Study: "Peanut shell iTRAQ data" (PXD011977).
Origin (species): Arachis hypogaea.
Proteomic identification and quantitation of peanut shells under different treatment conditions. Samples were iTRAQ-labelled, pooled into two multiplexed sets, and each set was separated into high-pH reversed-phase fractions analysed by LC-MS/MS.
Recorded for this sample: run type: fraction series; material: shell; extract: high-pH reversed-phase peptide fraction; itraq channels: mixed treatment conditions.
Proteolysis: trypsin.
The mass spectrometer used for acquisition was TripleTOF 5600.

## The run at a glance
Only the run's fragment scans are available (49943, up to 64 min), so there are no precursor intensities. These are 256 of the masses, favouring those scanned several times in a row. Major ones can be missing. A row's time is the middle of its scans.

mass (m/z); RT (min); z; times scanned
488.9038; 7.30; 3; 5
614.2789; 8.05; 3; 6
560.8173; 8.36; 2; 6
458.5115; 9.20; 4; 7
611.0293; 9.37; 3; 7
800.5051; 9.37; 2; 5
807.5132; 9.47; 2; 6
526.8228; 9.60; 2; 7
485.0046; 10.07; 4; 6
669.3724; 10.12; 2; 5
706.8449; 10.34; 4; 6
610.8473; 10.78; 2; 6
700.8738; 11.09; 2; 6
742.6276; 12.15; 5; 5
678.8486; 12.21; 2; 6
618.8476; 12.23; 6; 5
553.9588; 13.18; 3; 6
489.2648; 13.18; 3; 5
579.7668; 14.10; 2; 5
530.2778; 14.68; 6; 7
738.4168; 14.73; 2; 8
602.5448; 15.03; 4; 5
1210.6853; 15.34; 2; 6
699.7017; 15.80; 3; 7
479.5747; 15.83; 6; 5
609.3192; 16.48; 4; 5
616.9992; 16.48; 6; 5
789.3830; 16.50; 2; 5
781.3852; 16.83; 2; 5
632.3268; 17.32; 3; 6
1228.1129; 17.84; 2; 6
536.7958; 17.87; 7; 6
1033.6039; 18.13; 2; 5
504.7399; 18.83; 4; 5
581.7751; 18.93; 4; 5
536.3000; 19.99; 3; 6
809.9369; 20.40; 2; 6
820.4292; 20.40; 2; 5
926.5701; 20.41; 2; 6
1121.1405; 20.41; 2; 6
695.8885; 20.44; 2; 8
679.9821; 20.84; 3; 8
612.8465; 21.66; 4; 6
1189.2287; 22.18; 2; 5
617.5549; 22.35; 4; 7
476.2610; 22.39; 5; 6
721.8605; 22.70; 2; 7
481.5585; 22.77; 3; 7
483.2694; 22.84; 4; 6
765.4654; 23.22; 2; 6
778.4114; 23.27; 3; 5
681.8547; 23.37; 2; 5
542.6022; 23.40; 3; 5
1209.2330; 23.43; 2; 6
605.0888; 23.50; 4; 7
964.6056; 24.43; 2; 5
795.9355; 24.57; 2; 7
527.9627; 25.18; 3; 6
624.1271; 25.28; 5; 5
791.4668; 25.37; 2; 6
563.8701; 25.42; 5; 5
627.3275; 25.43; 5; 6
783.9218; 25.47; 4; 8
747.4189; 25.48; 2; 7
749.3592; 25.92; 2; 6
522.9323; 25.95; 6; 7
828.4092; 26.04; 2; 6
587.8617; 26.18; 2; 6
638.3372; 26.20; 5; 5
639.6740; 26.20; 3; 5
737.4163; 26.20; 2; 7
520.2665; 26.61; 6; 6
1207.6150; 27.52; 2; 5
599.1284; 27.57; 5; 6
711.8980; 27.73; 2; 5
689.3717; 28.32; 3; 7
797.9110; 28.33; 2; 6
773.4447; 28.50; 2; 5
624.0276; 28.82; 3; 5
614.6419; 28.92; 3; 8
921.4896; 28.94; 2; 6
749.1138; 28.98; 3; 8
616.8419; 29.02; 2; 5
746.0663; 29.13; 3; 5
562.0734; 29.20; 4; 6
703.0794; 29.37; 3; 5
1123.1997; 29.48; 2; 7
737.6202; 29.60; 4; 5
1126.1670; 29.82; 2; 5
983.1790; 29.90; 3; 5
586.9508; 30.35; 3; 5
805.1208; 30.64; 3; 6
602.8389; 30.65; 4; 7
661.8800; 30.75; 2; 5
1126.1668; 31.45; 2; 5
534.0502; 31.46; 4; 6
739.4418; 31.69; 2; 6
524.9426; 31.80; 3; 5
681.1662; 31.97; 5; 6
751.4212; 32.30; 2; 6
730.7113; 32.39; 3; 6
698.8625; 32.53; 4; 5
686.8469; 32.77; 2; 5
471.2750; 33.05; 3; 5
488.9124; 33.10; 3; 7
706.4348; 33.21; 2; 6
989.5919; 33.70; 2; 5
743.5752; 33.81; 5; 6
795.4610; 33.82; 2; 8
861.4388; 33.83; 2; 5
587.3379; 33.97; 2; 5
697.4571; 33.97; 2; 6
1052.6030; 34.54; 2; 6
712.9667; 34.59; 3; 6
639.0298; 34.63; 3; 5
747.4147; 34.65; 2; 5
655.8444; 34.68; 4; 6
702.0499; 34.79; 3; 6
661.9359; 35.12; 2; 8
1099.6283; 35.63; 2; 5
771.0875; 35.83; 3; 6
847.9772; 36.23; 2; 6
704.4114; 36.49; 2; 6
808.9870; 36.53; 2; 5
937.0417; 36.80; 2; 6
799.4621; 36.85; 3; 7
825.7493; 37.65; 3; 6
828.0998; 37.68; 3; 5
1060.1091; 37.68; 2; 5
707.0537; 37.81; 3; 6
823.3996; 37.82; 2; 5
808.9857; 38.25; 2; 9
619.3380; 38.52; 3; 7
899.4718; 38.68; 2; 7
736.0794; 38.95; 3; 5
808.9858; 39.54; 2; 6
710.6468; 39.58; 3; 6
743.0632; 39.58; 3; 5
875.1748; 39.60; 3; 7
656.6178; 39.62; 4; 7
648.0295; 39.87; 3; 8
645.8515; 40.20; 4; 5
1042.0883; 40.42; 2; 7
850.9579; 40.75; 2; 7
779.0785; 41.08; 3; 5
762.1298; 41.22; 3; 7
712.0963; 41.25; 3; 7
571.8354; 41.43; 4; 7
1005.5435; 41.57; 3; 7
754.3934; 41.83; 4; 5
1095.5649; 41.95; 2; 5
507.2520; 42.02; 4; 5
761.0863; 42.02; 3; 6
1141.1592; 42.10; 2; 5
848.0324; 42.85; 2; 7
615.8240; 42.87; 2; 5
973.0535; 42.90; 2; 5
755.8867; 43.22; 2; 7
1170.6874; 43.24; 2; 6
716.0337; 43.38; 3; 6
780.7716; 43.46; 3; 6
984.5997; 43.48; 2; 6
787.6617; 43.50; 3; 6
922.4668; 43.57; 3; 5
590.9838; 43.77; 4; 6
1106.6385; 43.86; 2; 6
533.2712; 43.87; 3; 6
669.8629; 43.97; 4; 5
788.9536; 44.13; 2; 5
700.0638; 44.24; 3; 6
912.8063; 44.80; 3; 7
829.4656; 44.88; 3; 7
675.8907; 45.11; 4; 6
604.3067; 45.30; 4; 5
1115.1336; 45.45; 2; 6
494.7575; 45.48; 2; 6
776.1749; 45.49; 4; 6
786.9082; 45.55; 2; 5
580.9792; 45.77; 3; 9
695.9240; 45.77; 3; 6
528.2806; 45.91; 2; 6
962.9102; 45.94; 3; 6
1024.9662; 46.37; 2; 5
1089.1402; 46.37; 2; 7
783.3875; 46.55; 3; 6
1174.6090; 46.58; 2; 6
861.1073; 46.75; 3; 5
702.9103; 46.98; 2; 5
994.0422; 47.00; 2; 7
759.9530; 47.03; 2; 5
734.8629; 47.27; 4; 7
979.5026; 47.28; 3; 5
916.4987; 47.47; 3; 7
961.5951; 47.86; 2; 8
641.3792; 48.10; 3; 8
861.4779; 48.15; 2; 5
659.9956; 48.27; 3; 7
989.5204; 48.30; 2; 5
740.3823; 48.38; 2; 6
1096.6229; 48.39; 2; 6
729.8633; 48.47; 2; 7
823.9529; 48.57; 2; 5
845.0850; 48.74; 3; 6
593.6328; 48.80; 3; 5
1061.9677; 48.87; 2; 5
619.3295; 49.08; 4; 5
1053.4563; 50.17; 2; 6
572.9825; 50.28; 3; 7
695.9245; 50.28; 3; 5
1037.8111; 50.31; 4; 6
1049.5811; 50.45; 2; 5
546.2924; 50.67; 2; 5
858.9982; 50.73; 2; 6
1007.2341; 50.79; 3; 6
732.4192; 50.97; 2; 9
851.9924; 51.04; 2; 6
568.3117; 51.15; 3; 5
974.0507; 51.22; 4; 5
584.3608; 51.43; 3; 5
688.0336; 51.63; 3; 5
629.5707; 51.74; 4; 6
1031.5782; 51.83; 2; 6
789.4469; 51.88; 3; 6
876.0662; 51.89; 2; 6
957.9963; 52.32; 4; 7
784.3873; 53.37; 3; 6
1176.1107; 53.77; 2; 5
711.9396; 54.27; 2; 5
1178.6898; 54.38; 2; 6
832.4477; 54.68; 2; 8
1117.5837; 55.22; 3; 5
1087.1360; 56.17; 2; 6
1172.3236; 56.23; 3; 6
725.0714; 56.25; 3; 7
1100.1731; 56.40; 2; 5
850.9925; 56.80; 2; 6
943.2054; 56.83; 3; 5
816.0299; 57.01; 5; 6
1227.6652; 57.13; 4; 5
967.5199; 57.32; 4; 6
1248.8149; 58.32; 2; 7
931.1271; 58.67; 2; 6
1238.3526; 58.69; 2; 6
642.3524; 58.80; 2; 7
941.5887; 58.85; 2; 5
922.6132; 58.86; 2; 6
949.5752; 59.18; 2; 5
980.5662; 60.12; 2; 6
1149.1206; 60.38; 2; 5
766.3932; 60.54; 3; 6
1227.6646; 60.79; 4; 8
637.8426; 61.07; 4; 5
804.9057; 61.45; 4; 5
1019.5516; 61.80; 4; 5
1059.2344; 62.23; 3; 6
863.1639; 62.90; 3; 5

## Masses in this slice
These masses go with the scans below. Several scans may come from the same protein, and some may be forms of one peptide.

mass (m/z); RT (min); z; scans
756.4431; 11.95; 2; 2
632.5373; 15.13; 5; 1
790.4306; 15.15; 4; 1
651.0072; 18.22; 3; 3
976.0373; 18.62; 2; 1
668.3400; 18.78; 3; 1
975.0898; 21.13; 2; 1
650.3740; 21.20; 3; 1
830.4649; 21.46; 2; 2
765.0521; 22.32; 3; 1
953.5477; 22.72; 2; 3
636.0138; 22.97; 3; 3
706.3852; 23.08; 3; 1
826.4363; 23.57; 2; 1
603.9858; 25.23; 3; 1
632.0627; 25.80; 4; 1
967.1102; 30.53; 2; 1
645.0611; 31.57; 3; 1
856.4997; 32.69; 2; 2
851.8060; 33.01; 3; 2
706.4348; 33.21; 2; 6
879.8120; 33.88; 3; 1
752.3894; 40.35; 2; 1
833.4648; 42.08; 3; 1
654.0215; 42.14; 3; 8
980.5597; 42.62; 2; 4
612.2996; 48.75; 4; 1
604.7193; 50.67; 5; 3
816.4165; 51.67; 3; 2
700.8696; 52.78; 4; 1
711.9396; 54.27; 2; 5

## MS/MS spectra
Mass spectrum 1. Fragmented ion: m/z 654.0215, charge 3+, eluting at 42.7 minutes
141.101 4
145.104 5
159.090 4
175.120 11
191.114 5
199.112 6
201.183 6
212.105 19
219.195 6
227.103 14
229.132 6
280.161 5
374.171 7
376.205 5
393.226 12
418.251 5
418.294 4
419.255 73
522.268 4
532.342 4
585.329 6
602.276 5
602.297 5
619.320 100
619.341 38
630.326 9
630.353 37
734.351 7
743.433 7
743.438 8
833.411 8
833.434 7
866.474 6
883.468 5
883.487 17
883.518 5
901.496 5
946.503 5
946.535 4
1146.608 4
Identified fragments: [(175.120, "y_1 +R"), (393.226, "y_3 +FA"), (522.268, "y_4 +E"), (619.320, "y_5 +P"), (734.351, "y_6 +D"), (833.411, "y_7 +V"), (946.503, "y_8 +I"), (1146.608, "y_10 +SL"), (419.255, "b_1 +(+304.21)-N"), (630.353, "b_3 +PN"), (743.438, "b_4 +L"), (901.496, "b_6 +AS"), (229.132, "y_2-NH3"), (376.205, "y_3-NH3"), (602.297, "y_5-NH3"), (883.487, "b_6-H2O"), (212.105, "internal PN"), (227.103, "internal PE"), (374.171, "internal PEF")]
Top hit: (+304.21)-NPNLASLIVDPEFAR, probability 99%
Source protein: 6-phosphogluconate dehydrogenase, decarboxylating (Ahy_A04g020728, A0A445DIG0)

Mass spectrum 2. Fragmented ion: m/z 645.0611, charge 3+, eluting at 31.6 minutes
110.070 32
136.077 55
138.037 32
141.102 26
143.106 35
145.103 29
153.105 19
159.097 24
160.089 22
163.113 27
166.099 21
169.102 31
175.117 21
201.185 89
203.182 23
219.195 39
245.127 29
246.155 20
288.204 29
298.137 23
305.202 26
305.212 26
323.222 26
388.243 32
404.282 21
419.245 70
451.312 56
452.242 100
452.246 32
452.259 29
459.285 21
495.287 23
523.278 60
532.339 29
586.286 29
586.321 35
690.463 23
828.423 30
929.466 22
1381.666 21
Identified fragments: [(451.312, "y_1 +K(+304.21)"), (459.285, "y_6^2"), (305.212, "tag ion")]
Top hit: (+304.21)-ISIEVGIQVPAAK(+304.21), probability 60%
Source protein: Bet v I/Major latex protein domain-containing protein (Ahy_A07g031750, A0A445C4Y7), if the peptide is right

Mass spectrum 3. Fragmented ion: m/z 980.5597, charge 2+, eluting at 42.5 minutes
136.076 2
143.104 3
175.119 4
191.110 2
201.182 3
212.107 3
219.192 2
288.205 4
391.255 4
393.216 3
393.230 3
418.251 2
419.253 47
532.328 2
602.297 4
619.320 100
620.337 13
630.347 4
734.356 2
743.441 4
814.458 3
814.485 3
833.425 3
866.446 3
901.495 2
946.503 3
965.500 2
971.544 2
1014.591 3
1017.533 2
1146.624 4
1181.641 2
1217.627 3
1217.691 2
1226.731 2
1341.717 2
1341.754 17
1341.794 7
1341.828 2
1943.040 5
Same neutral mass as scan 1, in a different charge state and at about the same time. The peaks in common include that scan's b_6, y_1, y_3, y_5, y_6, y_7, y_8 and y_10.
Identified fragments: [(175.119, "y_1 +R"), (393.230, "y_3 +FA"), (619.320, "y_5 +PE"), (734.356, "y_6 +D"), (833.425, "y_7 +V"), (946.503, "y_8 +I"), (1146.624, "y_10 +SL"), (419.253, "b_1 +(+304.21)-N"), (630.347, "b_3 +PN"), (743.441, "b_4 +L"), (814.485, "b_5 +A"), (901.495, "b_6 +S"), (1014.591, "b_7 +L"), (1226.731, "b_9 +IV"), (1341.754, "b_10 +D"), (602.297, "y_5-NH3"), (391.255, "a_1"), (971.544, "prec-H2O^2")]
Top hit: (+304.21)-NPNLASLIVDPEFAR, probability 99%
Source protein: 6-phosphogluconate dehydrogenase, decarboxylating (Ahy_A04g020728, A0A445DIG0)

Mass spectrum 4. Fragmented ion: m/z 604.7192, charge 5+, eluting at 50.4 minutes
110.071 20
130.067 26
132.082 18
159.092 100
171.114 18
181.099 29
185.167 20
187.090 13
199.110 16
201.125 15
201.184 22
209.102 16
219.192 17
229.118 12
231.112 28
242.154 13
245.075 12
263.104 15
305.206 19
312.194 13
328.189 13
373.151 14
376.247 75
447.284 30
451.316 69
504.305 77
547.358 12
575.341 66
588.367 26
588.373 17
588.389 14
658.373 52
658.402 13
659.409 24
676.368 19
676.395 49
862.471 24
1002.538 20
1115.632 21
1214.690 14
Identified fragments: [(451.316, "y_1 +K(+304.21)"), (588.373, "y_2 +H"), (659.409, "y_3 +A"), (1002.538, "y_6 +DLD"), (1115.632, "y_7 +L"), (1214.690, "y_8 +V"), (376.247, "b_1 +(+304.21)-A"), (447.284, "b_2 +A"), (504.305, "b_3 +G"), (575.341, "b_4 +A"), (676.395, "b_5 +T"), (862.471, "b_6 +W"), (658.373, "b_5-H2O"), (209.102, "internal AH"), (229.118, "internal LD"), (245.075, "internal DE"), (110.071, "imm(H)"), (159.092, "imm(W)")]
Top hit: (+304.21)-AAGATWIQFDEPTLVLDLDAHK(+304.21), probability 99%
Source protein: 5-methyltetrahydropteroyltriglutamate--homocysteine S-methyltransferase (Ahy_B06g084100, A0A444YR86)

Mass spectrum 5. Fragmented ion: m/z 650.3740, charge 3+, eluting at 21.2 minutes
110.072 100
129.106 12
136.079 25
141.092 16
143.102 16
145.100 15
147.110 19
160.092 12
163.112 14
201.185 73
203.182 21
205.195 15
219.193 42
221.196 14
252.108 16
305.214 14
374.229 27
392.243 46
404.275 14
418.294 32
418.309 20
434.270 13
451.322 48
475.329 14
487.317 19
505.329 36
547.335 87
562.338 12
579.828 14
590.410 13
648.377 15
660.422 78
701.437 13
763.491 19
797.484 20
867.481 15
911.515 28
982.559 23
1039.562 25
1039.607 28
Identified fragments: [(451.322, "y_1 +K(+304.21)"), (763.491, "y_4 +LAQ"), (418.294, "b_1 +(+304.21)-L"), (547.335, "b_2 +E"), (660.422, "b_3 +L"), (797.484, "b_4 +H"), (911.515, "b_5 +N"), (982.559, "b_6 +A"), (252.108, "internal HN"), (110.072, "imm(H)")]
Top hit: (+304.21)-LELHNAGFLAQK(+304.21), probability 99%
Source protein: urease (Ahy_A10g050566, A0A445B9Q6)

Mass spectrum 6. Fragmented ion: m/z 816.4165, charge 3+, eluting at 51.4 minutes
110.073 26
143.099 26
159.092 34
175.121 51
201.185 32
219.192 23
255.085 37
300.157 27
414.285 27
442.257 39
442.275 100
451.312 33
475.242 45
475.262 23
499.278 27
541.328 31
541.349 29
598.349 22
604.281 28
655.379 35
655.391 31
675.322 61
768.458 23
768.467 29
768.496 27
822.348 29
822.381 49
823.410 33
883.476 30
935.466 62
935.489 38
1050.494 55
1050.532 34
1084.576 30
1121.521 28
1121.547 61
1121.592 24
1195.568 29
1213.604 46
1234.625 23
Identified fragments: [(175.121, "y_1 +R"), (475.242, "y_3 +WN"), (604.281, "y_4 +E"), (675.322, "y_5 +A"), (822.381, "y_6 +F"), (935.466, "y_7 +I"), (1050.494, "y_8 +D"), (1121.547, "y_9 +A"), (1234.625, "y_10 +L"), (442.275, "b_1 +(+304.21)-H"), (541.349, "b_2 +V"), (655.379, "b_4 +GG"), (768.467, "b_5 +L"), (883.476, "b_6 +N(+0.98)"), (442.257, "b_6^2"), (499.278, "b_7^2 +N"), (1084.576, "b_8 +S"), (1213.604, "b_9 +E"), (414.285, "a_1"), (300.157, "internal LAD"), (110.073, "imm(H)"), (159.092, "imm(W)")]
Top hit: (+304.21)-HVGGLN(+0.98)NSELADIFAEWNR, probability 75% or (+304.21)-HVGGLNN(+0.98)SELADIFAEWNR, probability 25%
The fragments leave the site open.
Source protein: 6-phosphogluconate dehydrogenase, decarboxylating (Ahy_A04g020728, A0A445DIG0)

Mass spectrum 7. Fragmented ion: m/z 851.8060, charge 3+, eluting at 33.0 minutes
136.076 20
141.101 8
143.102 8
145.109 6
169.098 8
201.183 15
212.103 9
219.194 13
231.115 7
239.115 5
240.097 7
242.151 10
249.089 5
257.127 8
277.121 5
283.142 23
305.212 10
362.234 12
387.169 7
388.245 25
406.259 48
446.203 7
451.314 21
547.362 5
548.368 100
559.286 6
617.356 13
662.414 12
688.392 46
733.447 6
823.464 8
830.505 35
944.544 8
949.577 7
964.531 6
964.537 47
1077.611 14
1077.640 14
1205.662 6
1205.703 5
Identified fragments: [(451.314, "y_1 +K(+304.21)"), (548.368, "y_2 +P"), (662.414, "y_3 +N"), (733.447, "y_4 +A"), (830.505, "y_5 +P"), (944.544, "y_6 +N"), (406.259, "b_1 +(+304.21)-T"), (617.356, "b_3 +PN"), (688.392, "b_4 +A"), (964.537, "b_6 +YI"), (1077.611, "b_7 +L"), (141.101, "internal PA-CO"), (169.098, "internal PA"), (212.103, "internal PN"), (242.151, "internal LQ"), (446.203, "internal PNAY"), (559.286, "internal PNAYI"), (136.076, "imm(Y)"), (305.212, "tag ion")]
Top hit: (+304.21)-TPNAYILQQFENPANPK(+304.21), probability 99%
Source protein: Cysteine synthase (Ahy_A09g044323, A0A445BK32)

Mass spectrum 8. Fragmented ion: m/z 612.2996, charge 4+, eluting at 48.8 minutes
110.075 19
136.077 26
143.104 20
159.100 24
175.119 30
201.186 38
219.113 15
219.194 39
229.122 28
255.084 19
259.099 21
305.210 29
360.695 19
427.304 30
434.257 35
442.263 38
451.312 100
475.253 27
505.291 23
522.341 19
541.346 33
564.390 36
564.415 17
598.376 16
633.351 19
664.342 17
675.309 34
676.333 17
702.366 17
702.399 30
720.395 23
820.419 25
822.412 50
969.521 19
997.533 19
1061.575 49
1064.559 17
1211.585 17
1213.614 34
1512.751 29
Identified fragments: [(175.119, "y_1 +R"), (675.309, "y_5"), (442.263, "b_1 +(+304.21)-H"), (541.346, "b_2 +V"), (305.210, "tag ion")]
Top hit: (+304.21)-HVGGLNNSELADIFAEWNR, probability 60%
Source protein: 6-phosphogluconate dehydrogenase, decarboxylating (Ahy_A04g020728, A0A445DIG0), if the peptide is right

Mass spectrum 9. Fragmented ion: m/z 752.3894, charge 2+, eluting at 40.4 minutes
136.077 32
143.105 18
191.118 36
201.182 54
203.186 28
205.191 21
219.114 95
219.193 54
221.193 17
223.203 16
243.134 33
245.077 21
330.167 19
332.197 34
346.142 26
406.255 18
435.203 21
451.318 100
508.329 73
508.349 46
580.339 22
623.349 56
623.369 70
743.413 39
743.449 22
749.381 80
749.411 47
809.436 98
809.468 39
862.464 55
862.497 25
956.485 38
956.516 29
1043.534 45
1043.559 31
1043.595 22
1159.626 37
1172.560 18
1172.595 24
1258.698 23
Identified fragments: [(451.318, "y_1 +K(+304.21)"), (508.349, "y_2 +G"), (623.369, "y_3 +D"), (809.436, "y_4 +W"), (956.516, "y_5 +F"), (1043.534, "y_6 +S"), (1172.595, "y_7 +E"), (219.114, "b_2 +FA"), (332.197, "b_3 +L"), (191.118, "a_2"), (330.167, "internal LES")]
Top hit: FALESFWDGK(+304.21), probability 99%
Source protein: 5-methyltetrahydropteroyltriglutamate--homocysteine S-methyltransferase (Ahy_B06g084100, A0A444YR86)

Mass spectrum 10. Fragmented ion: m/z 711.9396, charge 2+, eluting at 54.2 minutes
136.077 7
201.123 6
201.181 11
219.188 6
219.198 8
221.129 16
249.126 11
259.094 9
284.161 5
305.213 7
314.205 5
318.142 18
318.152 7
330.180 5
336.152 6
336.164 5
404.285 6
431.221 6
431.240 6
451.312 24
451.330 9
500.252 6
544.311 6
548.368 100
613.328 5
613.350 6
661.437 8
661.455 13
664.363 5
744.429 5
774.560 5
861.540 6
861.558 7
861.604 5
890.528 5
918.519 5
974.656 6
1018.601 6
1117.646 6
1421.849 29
Identified fragments: [(451.312, "y_1 +K(+304.21)"), (548.368, "y_2 +P"), (661.455, "y_3 +L"), (861.558, "y_5 +SL"), (974.656, "y_6 +L"), (249.126, "b_2 +TF"), (336.152, "b_3 +S"), (318.142, "b_3-H2O"), (431.221, "b_4-H2O"), (544.311, "b_5-H2O"), (744.429, "b_7-H2O"), (221.129, "a_2"), (201.123, "internal SL"), (314.205, "internal SLL"), (305.213, "tag ion")]
Top hit: TFSLLSLLPK(+304.21), probability 99%
Source protein: 5-methyltetrahydropteroyltriglutamate--homocysteine S-methyltransferase (Ahy_B06g084100, A0A444YR86)

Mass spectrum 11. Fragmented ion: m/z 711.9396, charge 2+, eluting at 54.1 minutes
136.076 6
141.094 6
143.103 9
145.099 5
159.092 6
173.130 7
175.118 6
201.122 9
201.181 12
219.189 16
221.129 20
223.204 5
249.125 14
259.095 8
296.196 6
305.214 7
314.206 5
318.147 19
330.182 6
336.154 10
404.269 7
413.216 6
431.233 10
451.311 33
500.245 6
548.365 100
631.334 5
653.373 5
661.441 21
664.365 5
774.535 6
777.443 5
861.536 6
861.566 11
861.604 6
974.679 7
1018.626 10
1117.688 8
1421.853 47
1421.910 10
The same precursor as scan 10 and at about the same time. The peaks in common include scan 10's b_2, b_3, y_1, y_2, y_3 and y_5.
Identified fragments: [(451.311, "y_1 +K(+304.21)"), (548.365, "y_2 +P"), (661.441, "y_3 +L"), (774.535, "y_4 +L"), (861.566, "y_5 +S"), (249.125, "b_2 +TF"), (336.154, "b_3 +S"), (318.147, "b_3-H2O"), (431.233, "b_4-H2O"), (631.334, "b_6-H2O"), (221.129, "a_2"), (201.122, "internal SL"), (296.196, "internal SLL-H2O"), (314.206, "internal SLL"), (305.214, "tag ion")]
Top hit: TFSLLSLLPK(+304.21), probability 99%
Source protein: 5-methyltetrahydropteroyltriglutamate--homocysteine S-methyltransferase (Ahy_B06g084100, A0A444YR86)

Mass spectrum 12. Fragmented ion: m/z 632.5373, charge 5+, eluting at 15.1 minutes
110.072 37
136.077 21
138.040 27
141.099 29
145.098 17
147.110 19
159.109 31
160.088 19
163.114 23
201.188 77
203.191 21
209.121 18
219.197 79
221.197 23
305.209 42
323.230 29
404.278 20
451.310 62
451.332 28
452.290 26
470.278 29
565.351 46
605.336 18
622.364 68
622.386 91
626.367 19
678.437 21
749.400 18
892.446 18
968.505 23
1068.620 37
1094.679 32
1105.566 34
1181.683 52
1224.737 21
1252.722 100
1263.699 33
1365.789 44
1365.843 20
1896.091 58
Identified fragments: [(451.310, "y_1 +K(+304.21)"), (565.351, "y_2 +N"), (622.386, "y_3 +G"), (470.278, "b_3^2 +(+304.21)-K(+304.21)SD"), (1068.620, "b_4 +E"), (1181.683, "b_5 +L"), (1252.722, "b_6 +A"), (1365.843, "b_7 +L"), (1105.566, "b_16^2"), (305.209, "tag ion")]
Top hit: (+304.21)-K(+304.21)SDELALASGEQGESVNNVGNK(+304.21), probability 90%
Source protein: Uncharacterized protein (Ahy_B01g055337, A0A445AVY8)

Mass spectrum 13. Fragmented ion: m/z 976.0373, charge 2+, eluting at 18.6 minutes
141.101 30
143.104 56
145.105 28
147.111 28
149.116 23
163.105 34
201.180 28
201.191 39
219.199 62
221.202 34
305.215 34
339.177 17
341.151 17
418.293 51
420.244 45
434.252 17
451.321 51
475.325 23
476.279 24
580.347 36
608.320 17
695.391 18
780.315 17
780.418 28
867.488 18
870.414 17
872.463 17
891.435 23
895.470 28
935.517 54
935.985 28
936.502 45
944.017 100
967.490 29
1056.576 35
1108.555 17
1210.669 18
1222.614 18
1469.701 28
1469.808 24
Identified fragments: [(451.321, "y_1 +K(+304.21)"), (895.470, "y_5"), (418.293, "b_1 +(+304.21)-I"), (475.325, "b_2 +G"), (872.463, "b_5 +YSM(+15.99)"), (1056.576, "b_7 +IA"), (967.490, "prec-NH3^2"), (305.215, "tag ion")]
Top hit: (+304.21)-IGYSM(+15.99)IADAEEK(+304.21), probability 90%
Source protein: Cysteine synthase (Ahy_A09g044323, A0A445BK32)

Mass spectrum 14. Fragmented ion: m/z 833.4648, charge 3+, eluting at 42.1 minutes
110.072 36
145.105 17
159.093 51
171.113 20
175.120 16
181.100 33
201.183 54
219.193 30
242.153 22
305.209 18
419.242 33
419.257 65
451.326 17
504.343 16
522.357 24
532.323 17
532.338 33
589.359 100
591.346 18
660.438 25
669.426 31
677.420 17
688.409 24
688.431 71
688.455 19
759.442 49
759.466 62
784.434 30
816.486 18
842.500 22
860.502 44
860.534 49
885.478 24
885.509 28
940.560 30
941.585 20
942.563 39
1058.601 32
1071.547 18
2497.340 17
Identified fragments: [(522.357, "y_2 +K(+304.21)A"), (669.426, "y_3 +F"), (419.257, "b_1 +(+304.21)-N"), (532.338, "b_2 +I"), (589.359, "b_3 +G"), (688.431, "b_4 +V"), (759.466, "b_5 +A"), (860.502, "b_6 +T"), (1058.601, "b_8 +PT"), (842.500, "b_6-H2O"), (504.343, "a_2"), (660.438, "a_4"), (171.113, "internal IG"), (159.093, "imm(W)")]
Top hit: (+304.21)-NIGVATPTLQEWTNFK(+304.21)A, probability 99%
Source protein: Putative inactive nicotinamidase (DS421_19g639240, A0A6B9V602)

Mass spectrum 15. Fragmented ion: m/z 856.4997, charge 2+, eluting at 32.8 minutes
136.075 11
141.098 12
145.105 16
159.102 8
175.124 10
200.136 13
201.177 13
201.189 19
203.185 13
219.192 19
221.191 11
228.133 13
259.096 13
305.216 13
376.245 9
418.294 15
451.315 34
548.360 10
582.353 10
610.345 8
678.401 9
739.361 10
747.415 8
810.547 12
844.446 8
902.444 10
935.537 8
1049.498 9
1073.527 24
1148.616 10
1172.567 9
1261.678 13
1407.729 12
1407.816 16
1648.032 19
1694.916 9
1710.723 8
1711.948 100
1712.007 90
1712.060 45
Identified fragments: [(451.315, "y_1 +K(+304.21)"), (810.547, "y_4 +FVL"), (376.245, "b_1 +(+304.21)-A"), (610.345, "b_3 +AY"), (902.444, "b_5 +EY"), (1049.498, "b_6 +F"), (1261.678, "b_8 +VL"), (582.353, "a_3"), (136.075, "imm(Y)")]
Top hit: (+304.21)-AAYEYFVLK(+304.21), probability 95%
Source protein: Beta-hexosaminidase (Ahy_B09g099560, A0A444XU92)

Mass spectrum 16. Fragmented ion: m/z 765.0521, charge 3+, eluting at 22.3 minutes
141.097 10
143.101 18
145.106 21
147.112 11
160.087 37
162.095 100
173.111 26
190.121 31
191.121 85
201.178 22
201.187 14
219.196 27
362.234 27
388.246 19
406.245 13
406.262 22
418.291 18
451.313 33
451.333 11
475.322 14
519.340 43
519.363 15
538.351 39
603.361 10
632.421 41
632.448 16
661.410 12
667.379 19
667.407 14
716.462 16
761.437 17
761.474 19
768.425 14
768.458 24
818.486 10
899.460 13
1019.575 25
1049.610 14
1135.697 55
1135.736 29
Identified fragments: [(451.313, "y_1 +K(+304.21)"), (538.351, "y_2 +S"), (667.379, "y_3 +E"), (768.425, "y_4 +T"), (899.460, "y_5 +M"), (406.262, "b_1 +(+304.21)-T"), (519.340, "b_2 +I"), (632.421, "b_3 +L"), (761.474, "b_4 +E"), (818.486, "b_5 +G"), (1019.575, "b_7 +SN")]
Top hit: (+304.21)-TILEGSNMDEMTESK(+304.21), probability 99%
Source protein: DEK-C domain-containing protein (Ahy_A03g013378, A0A445DVC6)

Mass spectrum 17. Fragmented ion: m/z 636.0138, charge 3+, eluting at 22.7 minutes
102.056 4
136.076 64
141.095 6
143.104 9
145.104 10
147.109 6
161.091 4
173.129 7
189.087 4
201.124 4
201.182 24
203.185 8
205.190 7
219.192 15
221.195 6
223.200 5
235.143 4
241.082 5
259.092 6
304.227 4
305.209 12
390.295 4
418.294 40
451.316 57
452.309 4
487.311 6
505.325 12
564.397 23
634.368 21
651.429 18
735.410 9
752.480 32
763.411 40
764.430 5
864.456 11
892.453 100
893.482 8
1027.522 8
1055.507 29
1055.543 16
Identified fragments: [(451.316, "y_1 +K(+304.21)"), (564.397, "y_2 +I"), (651.429, "y_3 +S"), (752.480, "y_4 +T"), (418.294, "b_1 +(+304.21)-I"), (505.325, "b_2 +S"), (634.368, "b_3 +E"), (763.411, "b_4 +E"), (892.453, "b_5 +E"), (1055.507, "b_6 +Y"), (487.311, "b_2-H2O"), (390.295, "a_1"), (735.410, "a_4"), (864.456, "a_5"), (1027.522, "a_6"), (161.091, "internal TS-CO"), (173.129, "internal VT-CO"), (189.087, "internal TS"), (201.124, "internal VT"), (241.082, "internal EE-H2O"), (259.092, "internal EE"), (102.056, "imm(E)"), (136.076, "imm(Y)"), (305.209, "tag ion")]
Top hit: (+304.21)-ISEEEYVTSIK(+304.21), probability 99%
Source protein: 5-methyltetrahydropteroyltriglutamate--homocysteine S-methyltransferase (Ahy_B06g084100, A0A444YR86)

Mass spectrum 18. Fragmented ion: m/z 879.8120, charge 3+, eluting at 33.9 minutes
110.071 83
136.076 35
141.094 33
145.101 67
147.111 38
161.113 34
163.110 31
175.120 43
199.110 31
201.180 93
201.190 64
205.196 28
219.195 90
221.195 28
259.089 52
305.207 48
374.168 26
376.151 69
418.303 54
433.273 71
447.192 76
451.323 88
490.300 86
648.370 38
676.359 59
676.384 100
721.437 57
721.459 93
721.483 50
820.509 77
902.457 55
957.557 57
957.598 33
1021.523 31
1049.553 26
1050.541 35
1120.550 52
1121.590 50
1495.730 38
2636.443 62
Identified fragments: [(451.323, "y_1 +K(+304.21)"), (721.459, "y_5"), (820.509, "y_6 +V"), (957.598, "y_7 +H"), (433.273, "b_1 +(+304.21)-Q"), (490.300, "b_2 +G"), (676.384, "b_3 +W"), (902.457, "b_5 +PE"), (1049.553, "b_6 +F"), (1495.730, "b_10"), (648.370, "a_3"), (2636.443, "prec"), (447.192, "internal APYD"), (110.071, "imm(H)"), (136.076, "imm(Y)")]
Top hit: (+304.21)-QGWPEFAPYDAIHVGAAAK(+304.21) isolated at M+1, probability 99%
Source protein: Protein-L-isoaspartate O-methyltransferase (Ahy_B01g054088, A0A445AT92)

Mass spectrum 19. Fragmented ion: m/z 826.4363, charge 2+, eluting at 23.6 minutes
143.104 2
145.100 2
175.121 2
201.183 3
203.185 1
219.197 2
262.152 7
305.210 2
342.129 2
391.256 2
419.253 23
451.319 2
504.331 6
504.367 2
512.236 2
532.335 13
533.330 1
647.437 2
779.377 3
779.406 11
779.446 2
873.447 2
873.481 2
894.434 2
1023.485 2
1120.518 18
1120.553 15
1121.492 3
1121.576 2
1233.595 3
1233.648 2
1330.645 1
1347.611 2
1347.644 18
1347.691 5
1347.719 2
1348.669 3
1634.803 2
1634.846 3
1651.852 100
Identified fragments: [(175.121, "y_1 +R"), (262.152, "y_2 +S"), (779.406, "y_7"), (894.434, "y_8 +D"), (1023.485, "y_9 +E"), (512.236, "y_9^2"), (1120.518, "y_10 +P"), (1233.595, "y_11 +I"), (419.253, "b_1 +(+304.21)-N"), (532.335, "b_2 +I"), (873.447, "b_5 +PED"), (391.256, "a_1"), (1651.852, "prec"), (342.129, "internal PED"), (305.210, "tag ion")]
Top hit: (+304.21)-NIPEDVAFAESR, probability 99%
Source protein: urease (Ahy_A10g050566, A0A445B9Q6)

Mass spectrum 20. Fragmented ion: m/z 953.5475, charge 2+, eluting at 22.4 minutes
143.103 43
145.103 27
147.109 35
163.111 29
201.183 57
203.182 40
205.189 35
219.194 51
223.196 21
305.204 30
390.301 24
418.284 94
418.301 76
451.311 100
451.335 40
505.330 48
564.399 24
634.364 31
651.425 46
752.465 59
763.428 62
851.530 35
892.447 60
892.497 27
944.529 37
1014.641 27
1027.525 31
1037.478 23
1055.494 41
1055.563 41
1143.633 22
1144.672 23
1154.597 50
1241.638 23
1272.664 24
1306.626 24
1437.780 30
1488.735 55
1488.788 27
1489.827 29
The same neutral mass as scan 17, in a different charge state and at about the same time. Recurring here: scan 17's b_1, b_2, b_3, b_4, b_5, y_1, y_2 and y_3.
Identified fragments: [(451.311, "y_1 +K(+304.21)"), (564.399, "y_2 +I"), (651.425, "y_3 +S"), (1488.788, "y_10"), (418.301, "b_1 +(+304.21)-I"), (505.330, "b_2 +S"), (634.364, "b_3 +E"), (763.428, "b_4 +E"), (892.447, "b_5 +E"), (1154.597, "b_7 +YV"), (390.301, "a_1"), (944.529, "prec-H2O^2")]
Top hit: (+304.21)-ISEEEYVTSIK(+304.21), probability 99%
Source protein: 5-methyltetrahydropteroyltriglutamate--homocysteine S-methyltransferase (Ahy_B06g084100, A0A444YR86)

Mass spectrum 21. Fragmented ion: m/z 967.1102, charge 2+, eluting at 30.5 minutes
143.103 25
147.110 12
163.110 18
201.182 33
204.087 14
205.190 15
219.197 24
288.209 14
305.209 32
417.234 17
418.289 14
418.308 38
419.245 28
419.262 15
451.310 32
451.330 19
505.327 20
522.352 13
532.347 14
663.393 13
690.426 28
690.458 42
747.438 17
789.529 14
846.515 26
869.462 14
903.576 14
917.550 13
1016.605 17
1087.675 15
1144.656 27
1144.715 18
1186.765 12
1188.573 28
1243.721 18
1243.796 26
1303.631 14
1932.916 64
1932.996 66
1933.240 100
Identified fragments: [(451.310, "y_1 +K(+304.21)"), (522.352, "y_2 +A"), (690.458, "y_4 +PA"), (1087.675, "y_8"), (1186.765, "y_9 +V"), (418.289, "b_1 +(+304.21)-I"), (505.327, "b_2 +S"), (846.515, "b_5 +IEV"), (305.209, "tag ion")]
Top hit: (+304.21)-ISIEVGIQVPAAK(+304.21), probability 99%
Source protein: Bet v I/Major latex protein domain-containing protein (Ahy_A07g031750, A0A445C4Y7)

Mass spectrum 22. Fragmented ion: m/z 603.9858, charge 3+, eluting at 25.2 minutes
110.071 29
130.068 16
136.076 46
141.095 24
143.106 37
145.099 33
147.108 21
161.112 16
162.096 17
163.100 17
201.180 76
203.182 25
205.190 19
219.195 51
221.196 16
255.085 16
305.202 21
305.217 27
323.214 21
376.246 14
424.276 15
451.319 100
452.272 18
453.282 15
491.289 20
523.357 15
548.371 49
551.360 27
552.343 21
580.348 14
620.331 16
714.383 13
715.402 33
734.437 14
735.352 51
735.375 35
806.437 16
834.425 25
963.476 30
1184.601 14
Identified fragments: [(451.319, "y_1 +K(+304.21)"), (548.371, "y_2 +P"), (734.437, "y_4 +GE"), (491.289, "b_1 +(+304.21)-W"), (620.331, "b_2 +E"), (735.352, "b_3 +D"), (834.425, "b_4 +V"), (963.476, "b_5 +E"), (806.437, "a_4")]
Top hit: (+304.21)-WEDVEIGEPK(+304.21), probability 99%
Source protein: Probable quinone oxidoreductase (Ahy_B08g089706, A0A444XYM4)

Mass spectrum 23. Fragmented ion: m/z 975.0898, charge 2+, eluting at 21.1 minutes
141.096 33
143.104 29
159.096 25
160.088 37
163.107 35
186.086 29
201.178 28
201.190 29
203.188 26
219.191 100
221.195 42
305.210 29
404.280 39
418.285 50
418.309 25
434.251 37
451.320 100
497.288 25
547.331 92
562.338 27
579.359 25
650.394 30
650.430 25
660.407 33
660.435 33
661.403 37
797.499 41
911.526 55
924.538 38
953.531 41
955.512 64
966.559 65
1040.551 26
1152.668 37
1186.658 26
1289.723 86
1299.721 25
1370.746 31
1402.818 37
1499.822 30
Same neutral mass as scan 5, in a different charge state and at about the same time. Recurring here: that scan's b_2, b_3, b_5 and y_1.
Identified fragments: [(451.320, "y_1 +K(+304.21)"), (1152.668, "y_8"), (1289.723, "y_9 +H"), (1402.818, "y_10 +L"), (547.331, "b_2 +(+304.21)-LE"), (660.435, "b_3 +L"), (911.526, "b_5 +HN"), (1186.658, "b_8 +AGF"), (1299.721, "b_9 +L"), (966.559, "prec-NH3^2")]
Top hit: (+304.21)-LELHNAGFLAQK(+304.21), probability 99%
Source protein: urease (Ahy_A10g050566, A0A445B9Q6)

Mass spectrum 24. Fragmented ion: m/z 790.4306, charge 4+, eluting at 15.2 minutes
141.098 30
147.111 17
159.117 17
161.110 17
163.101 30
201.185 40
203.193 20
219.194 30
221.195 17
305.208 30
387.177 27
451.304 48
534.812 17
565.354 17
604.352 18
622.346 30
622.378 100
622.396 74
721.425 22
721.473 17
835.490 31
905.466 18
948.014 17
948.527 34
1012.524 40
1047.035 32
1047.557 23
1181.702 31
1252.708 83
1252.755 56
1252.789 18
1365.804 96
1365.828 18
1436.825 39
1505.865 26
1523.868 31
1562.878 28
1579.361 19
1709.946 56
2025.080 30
Same neutral mass as scan 12, at another charge and at about the same time. The peaks in common include scan 12's b_5, b_7, y_2 and y_3.
Identified fragments: [(565.354, "y_2 +NK(+304.21)"), (622.378, "y_3 +G"), (835.490, "y_5 +NV"), (534.812, "b_4^2"), (1181.702, "b_5 +L"), (1252.755, "b_6 +A"), (1365.828, "b_7 +L"), (1523.868, "b_9 +AS"), (1709.946, "b_11 +GE"), (948.014, "b_13^2 +QG"), (1012.524, "b_14^2 +E"), (1505.865, "b_9-H2O"), (1562.878, "b_10-H2O"), (1047.035, "b_15-H2O^2"), (1047.557, "b_15-NH3^2")]
Top hit: (+304.21)-K(+304.21)SDELALASGEQGESVNNVGNK(+304.21), probability 99%
Source protein: Uncharacterized protein (Ahy_B01g055337, A0A445AVY8)

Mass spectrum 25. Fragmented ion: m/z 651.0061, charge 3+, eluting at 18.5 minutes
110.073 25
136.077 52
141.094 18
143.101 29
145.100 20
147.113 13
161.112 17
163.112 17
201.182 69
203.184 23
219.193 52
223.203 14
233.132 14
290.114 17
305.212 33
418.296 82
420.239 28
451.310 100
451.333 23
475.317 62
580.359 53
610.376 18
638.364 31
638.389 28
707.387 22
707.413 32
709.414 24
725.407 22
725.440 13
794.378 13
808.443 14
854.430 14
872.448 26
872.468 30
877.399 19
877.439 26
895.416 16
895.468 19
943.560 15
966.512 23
Same neutral mass as scan 13, in a different charge state and at about the same time. Shared peaks include that scan's b_1, b_2, b_5, y_1 and y_5.
Identified fragments: [(451.310, "y_1 +K(+304.21)"), (580.359, "y_2 +E"), (709.414, "y_3 +E"), (895.468, "y_5 +DA"), (966.512, "y_6 +A"), (418.296, "b_1 +(+304.21)-I"), (475.317, "b_2 +G"), (638.389, "b_3 +Y"), (725.407, "b_4 +S"), (872.448, "b_5 +M(+15.99)"), (707.413, "b_4-H2O"), (854.430, "b_5-H2O"), (610.376, "a_3"), (136.077, "imm(Y)"), (305.212, "tag ion")]
Top hit: (+304.21)-IGYSM(+15.99)IADAEEK(+304.21), probability 99%
Source protein: Cysteine synthase (Ahy_A09g044323, A0A445BK32)

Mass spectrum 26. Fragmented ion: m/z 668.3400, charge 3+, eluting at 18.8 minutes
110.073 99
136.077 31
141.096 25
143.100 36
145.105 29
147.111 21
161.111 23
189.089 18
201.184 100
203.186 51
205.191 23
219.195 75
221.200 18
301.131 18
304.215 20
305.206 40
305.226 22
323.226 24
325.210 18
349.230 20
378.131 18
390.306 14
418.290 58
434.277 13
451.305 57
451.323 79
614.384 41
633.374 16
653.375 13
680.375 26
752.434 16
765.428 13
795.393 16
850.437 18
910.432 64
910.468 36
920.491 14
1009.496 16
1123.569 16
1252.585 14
Identified fragments: [(451.323, "y_1 +K(+304.21)"), (614.384, "y_2 +Y"), (418.290, "b_1 +(+304.21)-I"), (680.375, "b_3 +FD"), (910.432, "b_5 +DD"), (1009.496, "b_6 +V"), (1123.569, "b_7 +N"), (1252.585, "b_8 +E"), (390.306, "a_1"), (110.073, "imm(H)"), (136.077, "imm(Y)")]
Top hit: (+304.21)-IFDDDVNEHYK(+304.21), probability 99%
Source protein: Bet v I/Major latex protein domain-containing protein (Ahy_A07g031750, A0A445C4Y7)

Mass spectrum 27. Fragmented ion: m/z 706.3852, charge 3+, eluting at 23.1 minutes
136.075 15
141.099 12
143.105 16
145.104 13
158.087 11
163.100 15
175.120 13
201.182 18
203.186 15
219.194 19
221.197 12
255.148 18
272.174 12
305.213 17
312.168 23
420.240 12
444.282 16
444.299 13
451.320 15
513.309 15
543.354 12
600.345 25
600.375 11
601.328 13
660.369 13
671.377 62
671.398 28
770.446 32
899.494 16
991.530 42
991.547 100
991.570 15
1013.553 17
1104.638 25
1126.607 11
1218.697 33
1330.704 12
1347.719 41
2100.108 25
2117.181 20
Identified fragments: [(175.120, "y_1 +R"), (272.174, "y_2 +P"), (513.309, "y_5 +AIG"), (600.345, "y_6 +S"), (671.377, "y_7 +A"), (770.446, "y_8 +V"), (899.494, "y_9 +E"), (1013.553, "y_10 +N"), (1126.607, "y_11 +L"), (991.547, "b_6"), (1104.638, "b_7 +L"), (1218.697, "b_8 +N"), (1347.719, "b_9 +E"), (255.148, "y_2-NH3"), (312.168, "y_3-NH3"), (543.354, "b_2-NH3"), (601.328, "b_8-NH3^2"), (1330.704, "b_9-NH3"), (305.213, "tag ion")]
Top hit: (+304.21)-RVNTTDLNEVASAIGPR, probability 99%
Source protein: Cystathionine beta-lyase, chloroplastic (Ahy_A06g026877, A0A445CM19)

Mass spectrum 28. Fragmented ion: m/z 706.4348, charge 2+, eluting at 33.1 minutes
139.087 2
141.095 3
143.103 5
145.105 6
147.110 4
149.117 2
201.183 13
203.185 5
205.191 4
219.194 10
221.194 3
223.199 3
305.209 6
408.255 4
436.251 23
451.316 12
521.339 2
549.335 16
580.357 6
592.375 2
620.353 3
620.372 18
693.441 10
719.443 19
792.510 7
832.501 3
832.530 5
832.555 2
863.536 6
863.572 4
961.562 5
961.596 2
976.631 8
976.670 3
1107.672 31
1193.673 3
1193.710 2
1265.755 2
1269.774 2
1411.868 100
Identified fragments: [(451.316, "y_1 +K(+304.21)"), (580.357, "y_2 +E"), (693.441, "y_3 +L"), (792.510, "y_4 +V"), (976.631, "y_6 +LA"), (436.251, "b_1 +(+304.21)-M"), (549.335, "b_2 +L"), (620.372, "b_3 +A"), (719.443, "b_4 +V"), (832.530, "b_5 +L"), (961.562, "b_6 +E"), (408.255, "a_1"), (521.339, "a_2"), (592.375, "a_3"), (1411.868, "prec"), (305.209, "tag ion")]
Top hit: (+304.21)-MLAVLEK(+304.21), probability 99%
Source protein: 5-methyltetrahydropteroyltriglutamate--homocysteine S-methyltransferase (Ahy_B06g084100, A0A444YR86)

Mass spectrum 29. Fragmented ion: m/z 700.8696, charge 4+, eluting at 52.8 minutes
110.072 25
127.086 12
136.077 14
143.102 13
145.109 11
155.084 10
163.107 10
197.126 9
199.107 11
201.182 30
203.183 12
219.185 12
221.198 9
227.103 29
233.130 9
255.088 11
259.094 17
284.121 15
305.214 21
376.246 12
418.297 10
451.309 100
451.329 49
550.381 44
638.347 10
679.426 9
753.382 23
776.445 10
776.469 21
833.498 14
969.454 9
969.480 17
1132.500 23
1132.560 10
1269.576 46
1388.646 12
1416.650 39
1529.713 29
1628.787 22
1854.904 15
Identified fragments: [(451.309, "y_1 +K(+304.21)"), (550.381, "y_2 +V"), (679.426, "y_3 +E"), (776.469, "y_4 +P"), (833.498, "y_5 +G"), (638.347, "b_2 +(+304.21)-WF"), (753.382, "b_3 +D"), (969.454, "b_5 +TN(+0.98)"), (1132.500, "b_6 +Y"), (1269.576, "b_7 +H"), (1416.650, "b_8 +F"), (1529.713, "b_9 +I"), (1628.787, "b_10 +V"), (1854.904, "b_12 +PE"), (1388.646, "a_8"), (284.121, "internal GPE"), (110.072, "imm(H)"), (136.077, "imm(Y)")]
Top hit: (+304.21)-WFDTN(+0.98)YHFIVPELGPEVK(+304.21), probability 98%
Source protein: 5-methyltetrahydropteroyltriglutamate--homocysteine S-methyltransferase (Ahy_B06g084100, A0A444YR86)

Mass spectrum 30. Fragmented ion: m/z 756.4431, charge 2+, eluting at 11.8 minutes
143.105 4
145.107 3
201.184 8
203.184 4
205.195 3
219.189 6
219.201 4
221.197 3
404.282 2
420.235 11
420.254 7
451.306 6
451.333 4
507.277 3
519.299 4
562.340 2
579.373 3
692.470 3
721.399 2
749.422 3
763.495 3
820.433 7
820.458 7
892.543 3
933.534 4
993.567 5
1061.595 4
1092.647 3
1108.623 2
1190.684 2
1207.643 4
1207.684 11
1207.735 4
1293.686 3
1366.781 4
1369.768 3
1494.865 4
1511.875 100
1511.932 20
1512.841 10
Identified fragments: [(579.373, "y_2 +QK(+304.21)"), (692.470, "y_3 +I"), (763.495, "y_4 +A"), (892.543, "y_5 +E"), (1092.647, "y_7 +VT"), (420.235, "b_1 +(+304.21)-D"), (519.299, "b_2 +V"), (820.433, "b_5 +TEA"), (933.534, "b_6 +I"), (1061.595, "b_7 +Q"), (562.340, "y_2-NH3"), (1511.875, "prec")]
Top hit: (+304.21)-DVTEAIQK(+304.21), probability 99%
Source protein: ERBB-3 BINDING PROTEIN 1 (Ahy_B04g071034, A0A444ZJQ9)

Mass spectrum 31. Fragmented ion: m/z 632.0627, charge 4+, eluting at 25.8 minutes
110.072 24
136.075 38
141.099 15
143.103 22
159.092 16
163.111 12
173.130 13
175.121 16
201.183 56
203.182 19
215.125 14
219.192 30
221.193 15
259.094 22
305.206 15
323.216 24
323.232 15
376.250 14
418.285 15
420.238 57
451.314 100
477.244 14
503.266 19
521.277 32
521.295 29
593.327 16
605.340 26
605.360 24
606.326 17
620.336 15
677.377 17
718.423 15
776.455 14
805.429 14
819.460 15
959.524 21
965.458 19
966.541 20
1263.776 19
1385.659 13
Identified fragments: [(175.121, "y_1 +R"), (605.340, "y_5"), (718.423, "y_6 +L"), (819.460, "y_7 +T"), (966.541, "y_8 +F"), (420.238, "b_1 +(+304.21)-D"), (521.295, "b_2 +T"), (677.377, "b_4 +VG"), (805.429, "b_5 +Q"), (110.072, "imm(H)"), (136.075, "imm(Y)")]
Top hit: (+304.21)-DTVGQYESHTHFTLPGLYR, probability 99%
Source protein: Sucrose synthase (Ahy_B03g065216, A0A445A116)

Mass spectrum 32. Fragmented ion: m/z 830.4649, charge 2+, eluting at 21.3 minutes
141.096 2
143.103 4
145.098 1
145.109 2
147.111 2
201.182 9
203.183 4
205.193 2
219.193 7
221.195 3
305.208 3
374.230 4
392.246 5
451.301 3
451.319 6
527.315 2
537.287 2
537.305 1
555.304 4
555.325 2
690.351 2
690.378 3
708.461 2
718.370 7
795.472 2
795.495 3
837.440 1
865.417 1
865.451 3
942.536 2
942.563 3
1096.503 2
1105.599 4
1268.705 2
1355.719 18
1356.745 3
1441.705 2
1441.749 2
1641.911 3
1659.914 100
Identified fragments: [(451.319, "y_1 +K(+304.21)"), (708.461, "y_4 +GSL"), (795.495, "y_5 +S"), (942.563, "y_6 +F"), (1105.599, "y_7 +Y"), (1268.705, "y_8 +Y"), (392.246, "b_1 +(+304.21)-S"), (555.304, "b_2 +Y"), (718.370, "b_3 +Y"), (865.451, "b_4 +F"), (537.305, "b_2-H2O"), (527.315, "a_2"), (690.378, "a_3")]
Top hit: (+304.21)-SYYFSGSLK(+304.21), probability 99%
Source protein: Peptidase A1 domain-containing protein (Ahy_A08g038528, A0A445BTN3)

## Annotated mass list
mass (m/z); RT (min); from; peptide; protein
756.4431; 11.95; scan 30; (+304.21)-DVTEAIQK(+304.21); ERBB-3 BINDING PROTEIN 1 (A0A444ZJQ9)
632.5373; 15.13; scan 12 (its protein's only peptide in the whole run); (+304.21)-K(+304.21)SDELALASGEQGESVNNVGNK(+304.21); Uncharacterized protein (A0A445AVY8) (rests on one peptide)
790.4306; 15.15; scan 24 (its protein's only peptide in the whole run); (+304.21)-K(+304.21)SDELALASGEQGESVNNVGNK(+304.21); Uncharacterized protein (A0A445AVY8) (rests on one peptide)
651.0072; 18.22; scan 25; (+304.21)-IGYSM(+15.99)IADAEEK(+304.21); Cysteine synthase (A0A445BK32)
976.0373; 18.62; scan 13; (+304.21)-IGYSM(+15.99)IADAEEK(+304.21); Cysteine synthase (A0A445BK32)
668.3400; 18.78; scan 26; (+304.21)-IFDDDVNEHYK(+304.21); Bet v I/Major latex protein domain-containing protein (A0A445C4Y7)
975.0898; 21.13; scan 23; (+304.21)-LELHNAGFLAQK(+304.21); urease (A0A445B9Q6)
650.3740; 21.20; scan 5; (+304.21)-LELHNAGFLAQK(+304.21); urease (A0A445B9Q6)
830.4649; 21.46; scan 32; (+304.21)-SYYFSGSLK(+304.21); Peptidase A1 domain-containing protein (A0A445BTN3)
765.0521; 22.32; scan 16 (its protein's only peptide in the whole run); (+304.21)-TILEGSNMDEMTESK(+304.21); DEK-C domain-containing protein (A0A445DVC6) (rests on one peptide)
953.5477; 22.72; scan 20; (+304.21)-ISEEEYVTSIK(+304.21); 5-methyltetrahydropteroyltriglutamate--homocysteine S-methyltransferase (A0A444YR86)
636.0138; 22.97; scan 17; (+304.21)-ISEEEYVTSIK(+304.21); 5-methyltetrahydropteroyltriglutamate--homocysteine S-methyltransferase (A0A444YR86)
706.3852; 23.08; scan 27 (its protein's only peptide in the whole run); (+304.21)-RVNTTDLNEVASAIGPR; Cystathionine beta-lyase, chloroplastic (A0A445CM19) (rests on one peptide)
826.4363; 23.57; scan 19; (+304.21)-NIPEDVAFAESR; urease (A0A445B9Q6)
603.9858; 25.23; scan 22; (+304.21)-WEDVEIGEPK(+304.21); Probable quinone oxidoreductase (A0A444XYM4)
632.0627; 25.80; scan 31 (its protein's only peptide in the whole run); (+304.21)-DTVGQYESHTHFTLPGLYR; Sucrose synthase (A0A445A116) (rests on one peptide)
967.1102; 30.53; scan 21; (+304.21)-ISIEVGIQVPAAK(+304.21); Bet v I/Major latex protein domain-containing protein (A0A445C4Y7)
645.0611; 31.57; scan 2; (+304.21)-ISIEVGIQVPAAK(+304.21) (uncertain); Bet v I/Major latex protein domain-containing protein (A0A445C4Y7), if the peptide is right
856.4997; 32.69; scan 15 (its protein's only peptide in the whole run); (+304.21)-AAYEYFVLK(+304.21); Beta-hexosaminidase (A0A444XU92) (rests on one peptide)
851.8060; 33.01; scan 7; (+304.21)-TPNAYILQQFENPANPK(+304.21); Cysteine synthase (A0A445BK32)
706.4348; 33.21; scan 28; (+304.21)-MLAVLEK(+304.21); 5-methyltetrahydropteroyltriglutamate--homocysteine S-methyltransferase (A0A444YR86)
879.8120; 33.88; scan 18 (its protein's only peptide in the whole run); (+304.21)-QGWPEFAPYDAIHVGAAAK(+304.21) isolated at M+1; Protein-L-isoaspartate O-methyltransferase (A0A445AT92) (rests on one peptide)
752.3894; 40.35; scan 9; FALESFWDGK(+304.21); 5-methyltetrahydropteroyltriglutamate--homocysteine S-methyltransferase (A0A444YR86)
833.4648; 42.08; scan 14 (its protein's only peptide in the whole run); (+304.21)-NIGVATPTLQEWTNFK(+304.21)A; Putative inactive nicotinamidase (A0A6B9V602) (rests on one peptide)
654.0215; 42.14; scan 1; (+304.21)-NPNLASLIVDPEFAR; 6-phosphogluconate dehydrogenase, decarboxylating (A0A445DIG0)
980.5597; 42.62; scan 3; (+304.21)-NPNLASLIVDPEFAR; 6-phosphogluconate dehydrogenase, decarboxylating (A0A445DIG0)
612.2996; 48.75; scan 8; (+304.21)-HVGGLNNSELADIFAEWNR (uncertain); 6-phosphogluconate dehydrogenase, decarboxylating (A0A445DIG0), if the peptide is right
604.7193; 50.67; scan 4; (+304.21)-AAGATWIQFDEPTLVLDLDAHK(+304.21); 5-methyltetrahydropteroyltriglutamate--homocysteine S-methyltransferase (A0A444YR86)
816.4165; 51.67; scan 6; (+304.21)-HVGGLN(+0.98)NSELADIFAEWNR (site uncertain); 6-phosphogluconate dehydrogenase, decarboxylating (A0A445DIG0)
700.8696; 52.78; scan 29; (+304.21)-WFDTN(+0.98)YHFIVPELGPEVK(+304.21); 5-methyltetrahydropteroyltriglutamate--homocysteine S-methyltransferase (A0A444YR86)
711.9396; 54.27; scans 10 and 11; TFSLLSLLPK(+304.21); 5-methyltetrahydropteroyltriglutamate--homocysteine S-methyltransferase (A0A444YR86)

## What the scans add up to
- Scans 1, 3 and 6: 2 peptides of 6-phosphogluconate dehydrogenase, decarboxylating (Ahy_A04g020728, A0A445DIG0). These scans cover residues 212-230 and 397-411 of its 497 residues. Scan 8 may belong here too.
- Scans 4, 9, 10, 11, 17, 20, 28 and 29: 6 peptides of 5-methyltetrahydropteroyltriglutamate--homocysteine S-methyltransferase (Ahy_B06g084100, A0A444YR86). These scans cover residues 56-65, 149-166, 211-220, 234-255, 496-506 and 756-762 of its 801 residues.
- Scans 5, 19 and 23: 2 peptides of urease (Ahy_A10g050566, A0A445B9Q6). These scans cover residues 63-74 and 661-672 of its 905 residues.
- Scans 7, 13 and 25: 2 peptides of Cysteine synthase (Ahy_A09g044323, A0A445BK32). These scans cover residues 52-63 and 142-158 of its 325 residues.
- Scans 21 and 26: 2 peptides of Bet v I/Major latex protein domain-containing protein (Ahy_A07g031750, A0A445C4Y7). These scans cover residues 7-19 and 87-97 of its 152 residues. Scan 2 may belong here too.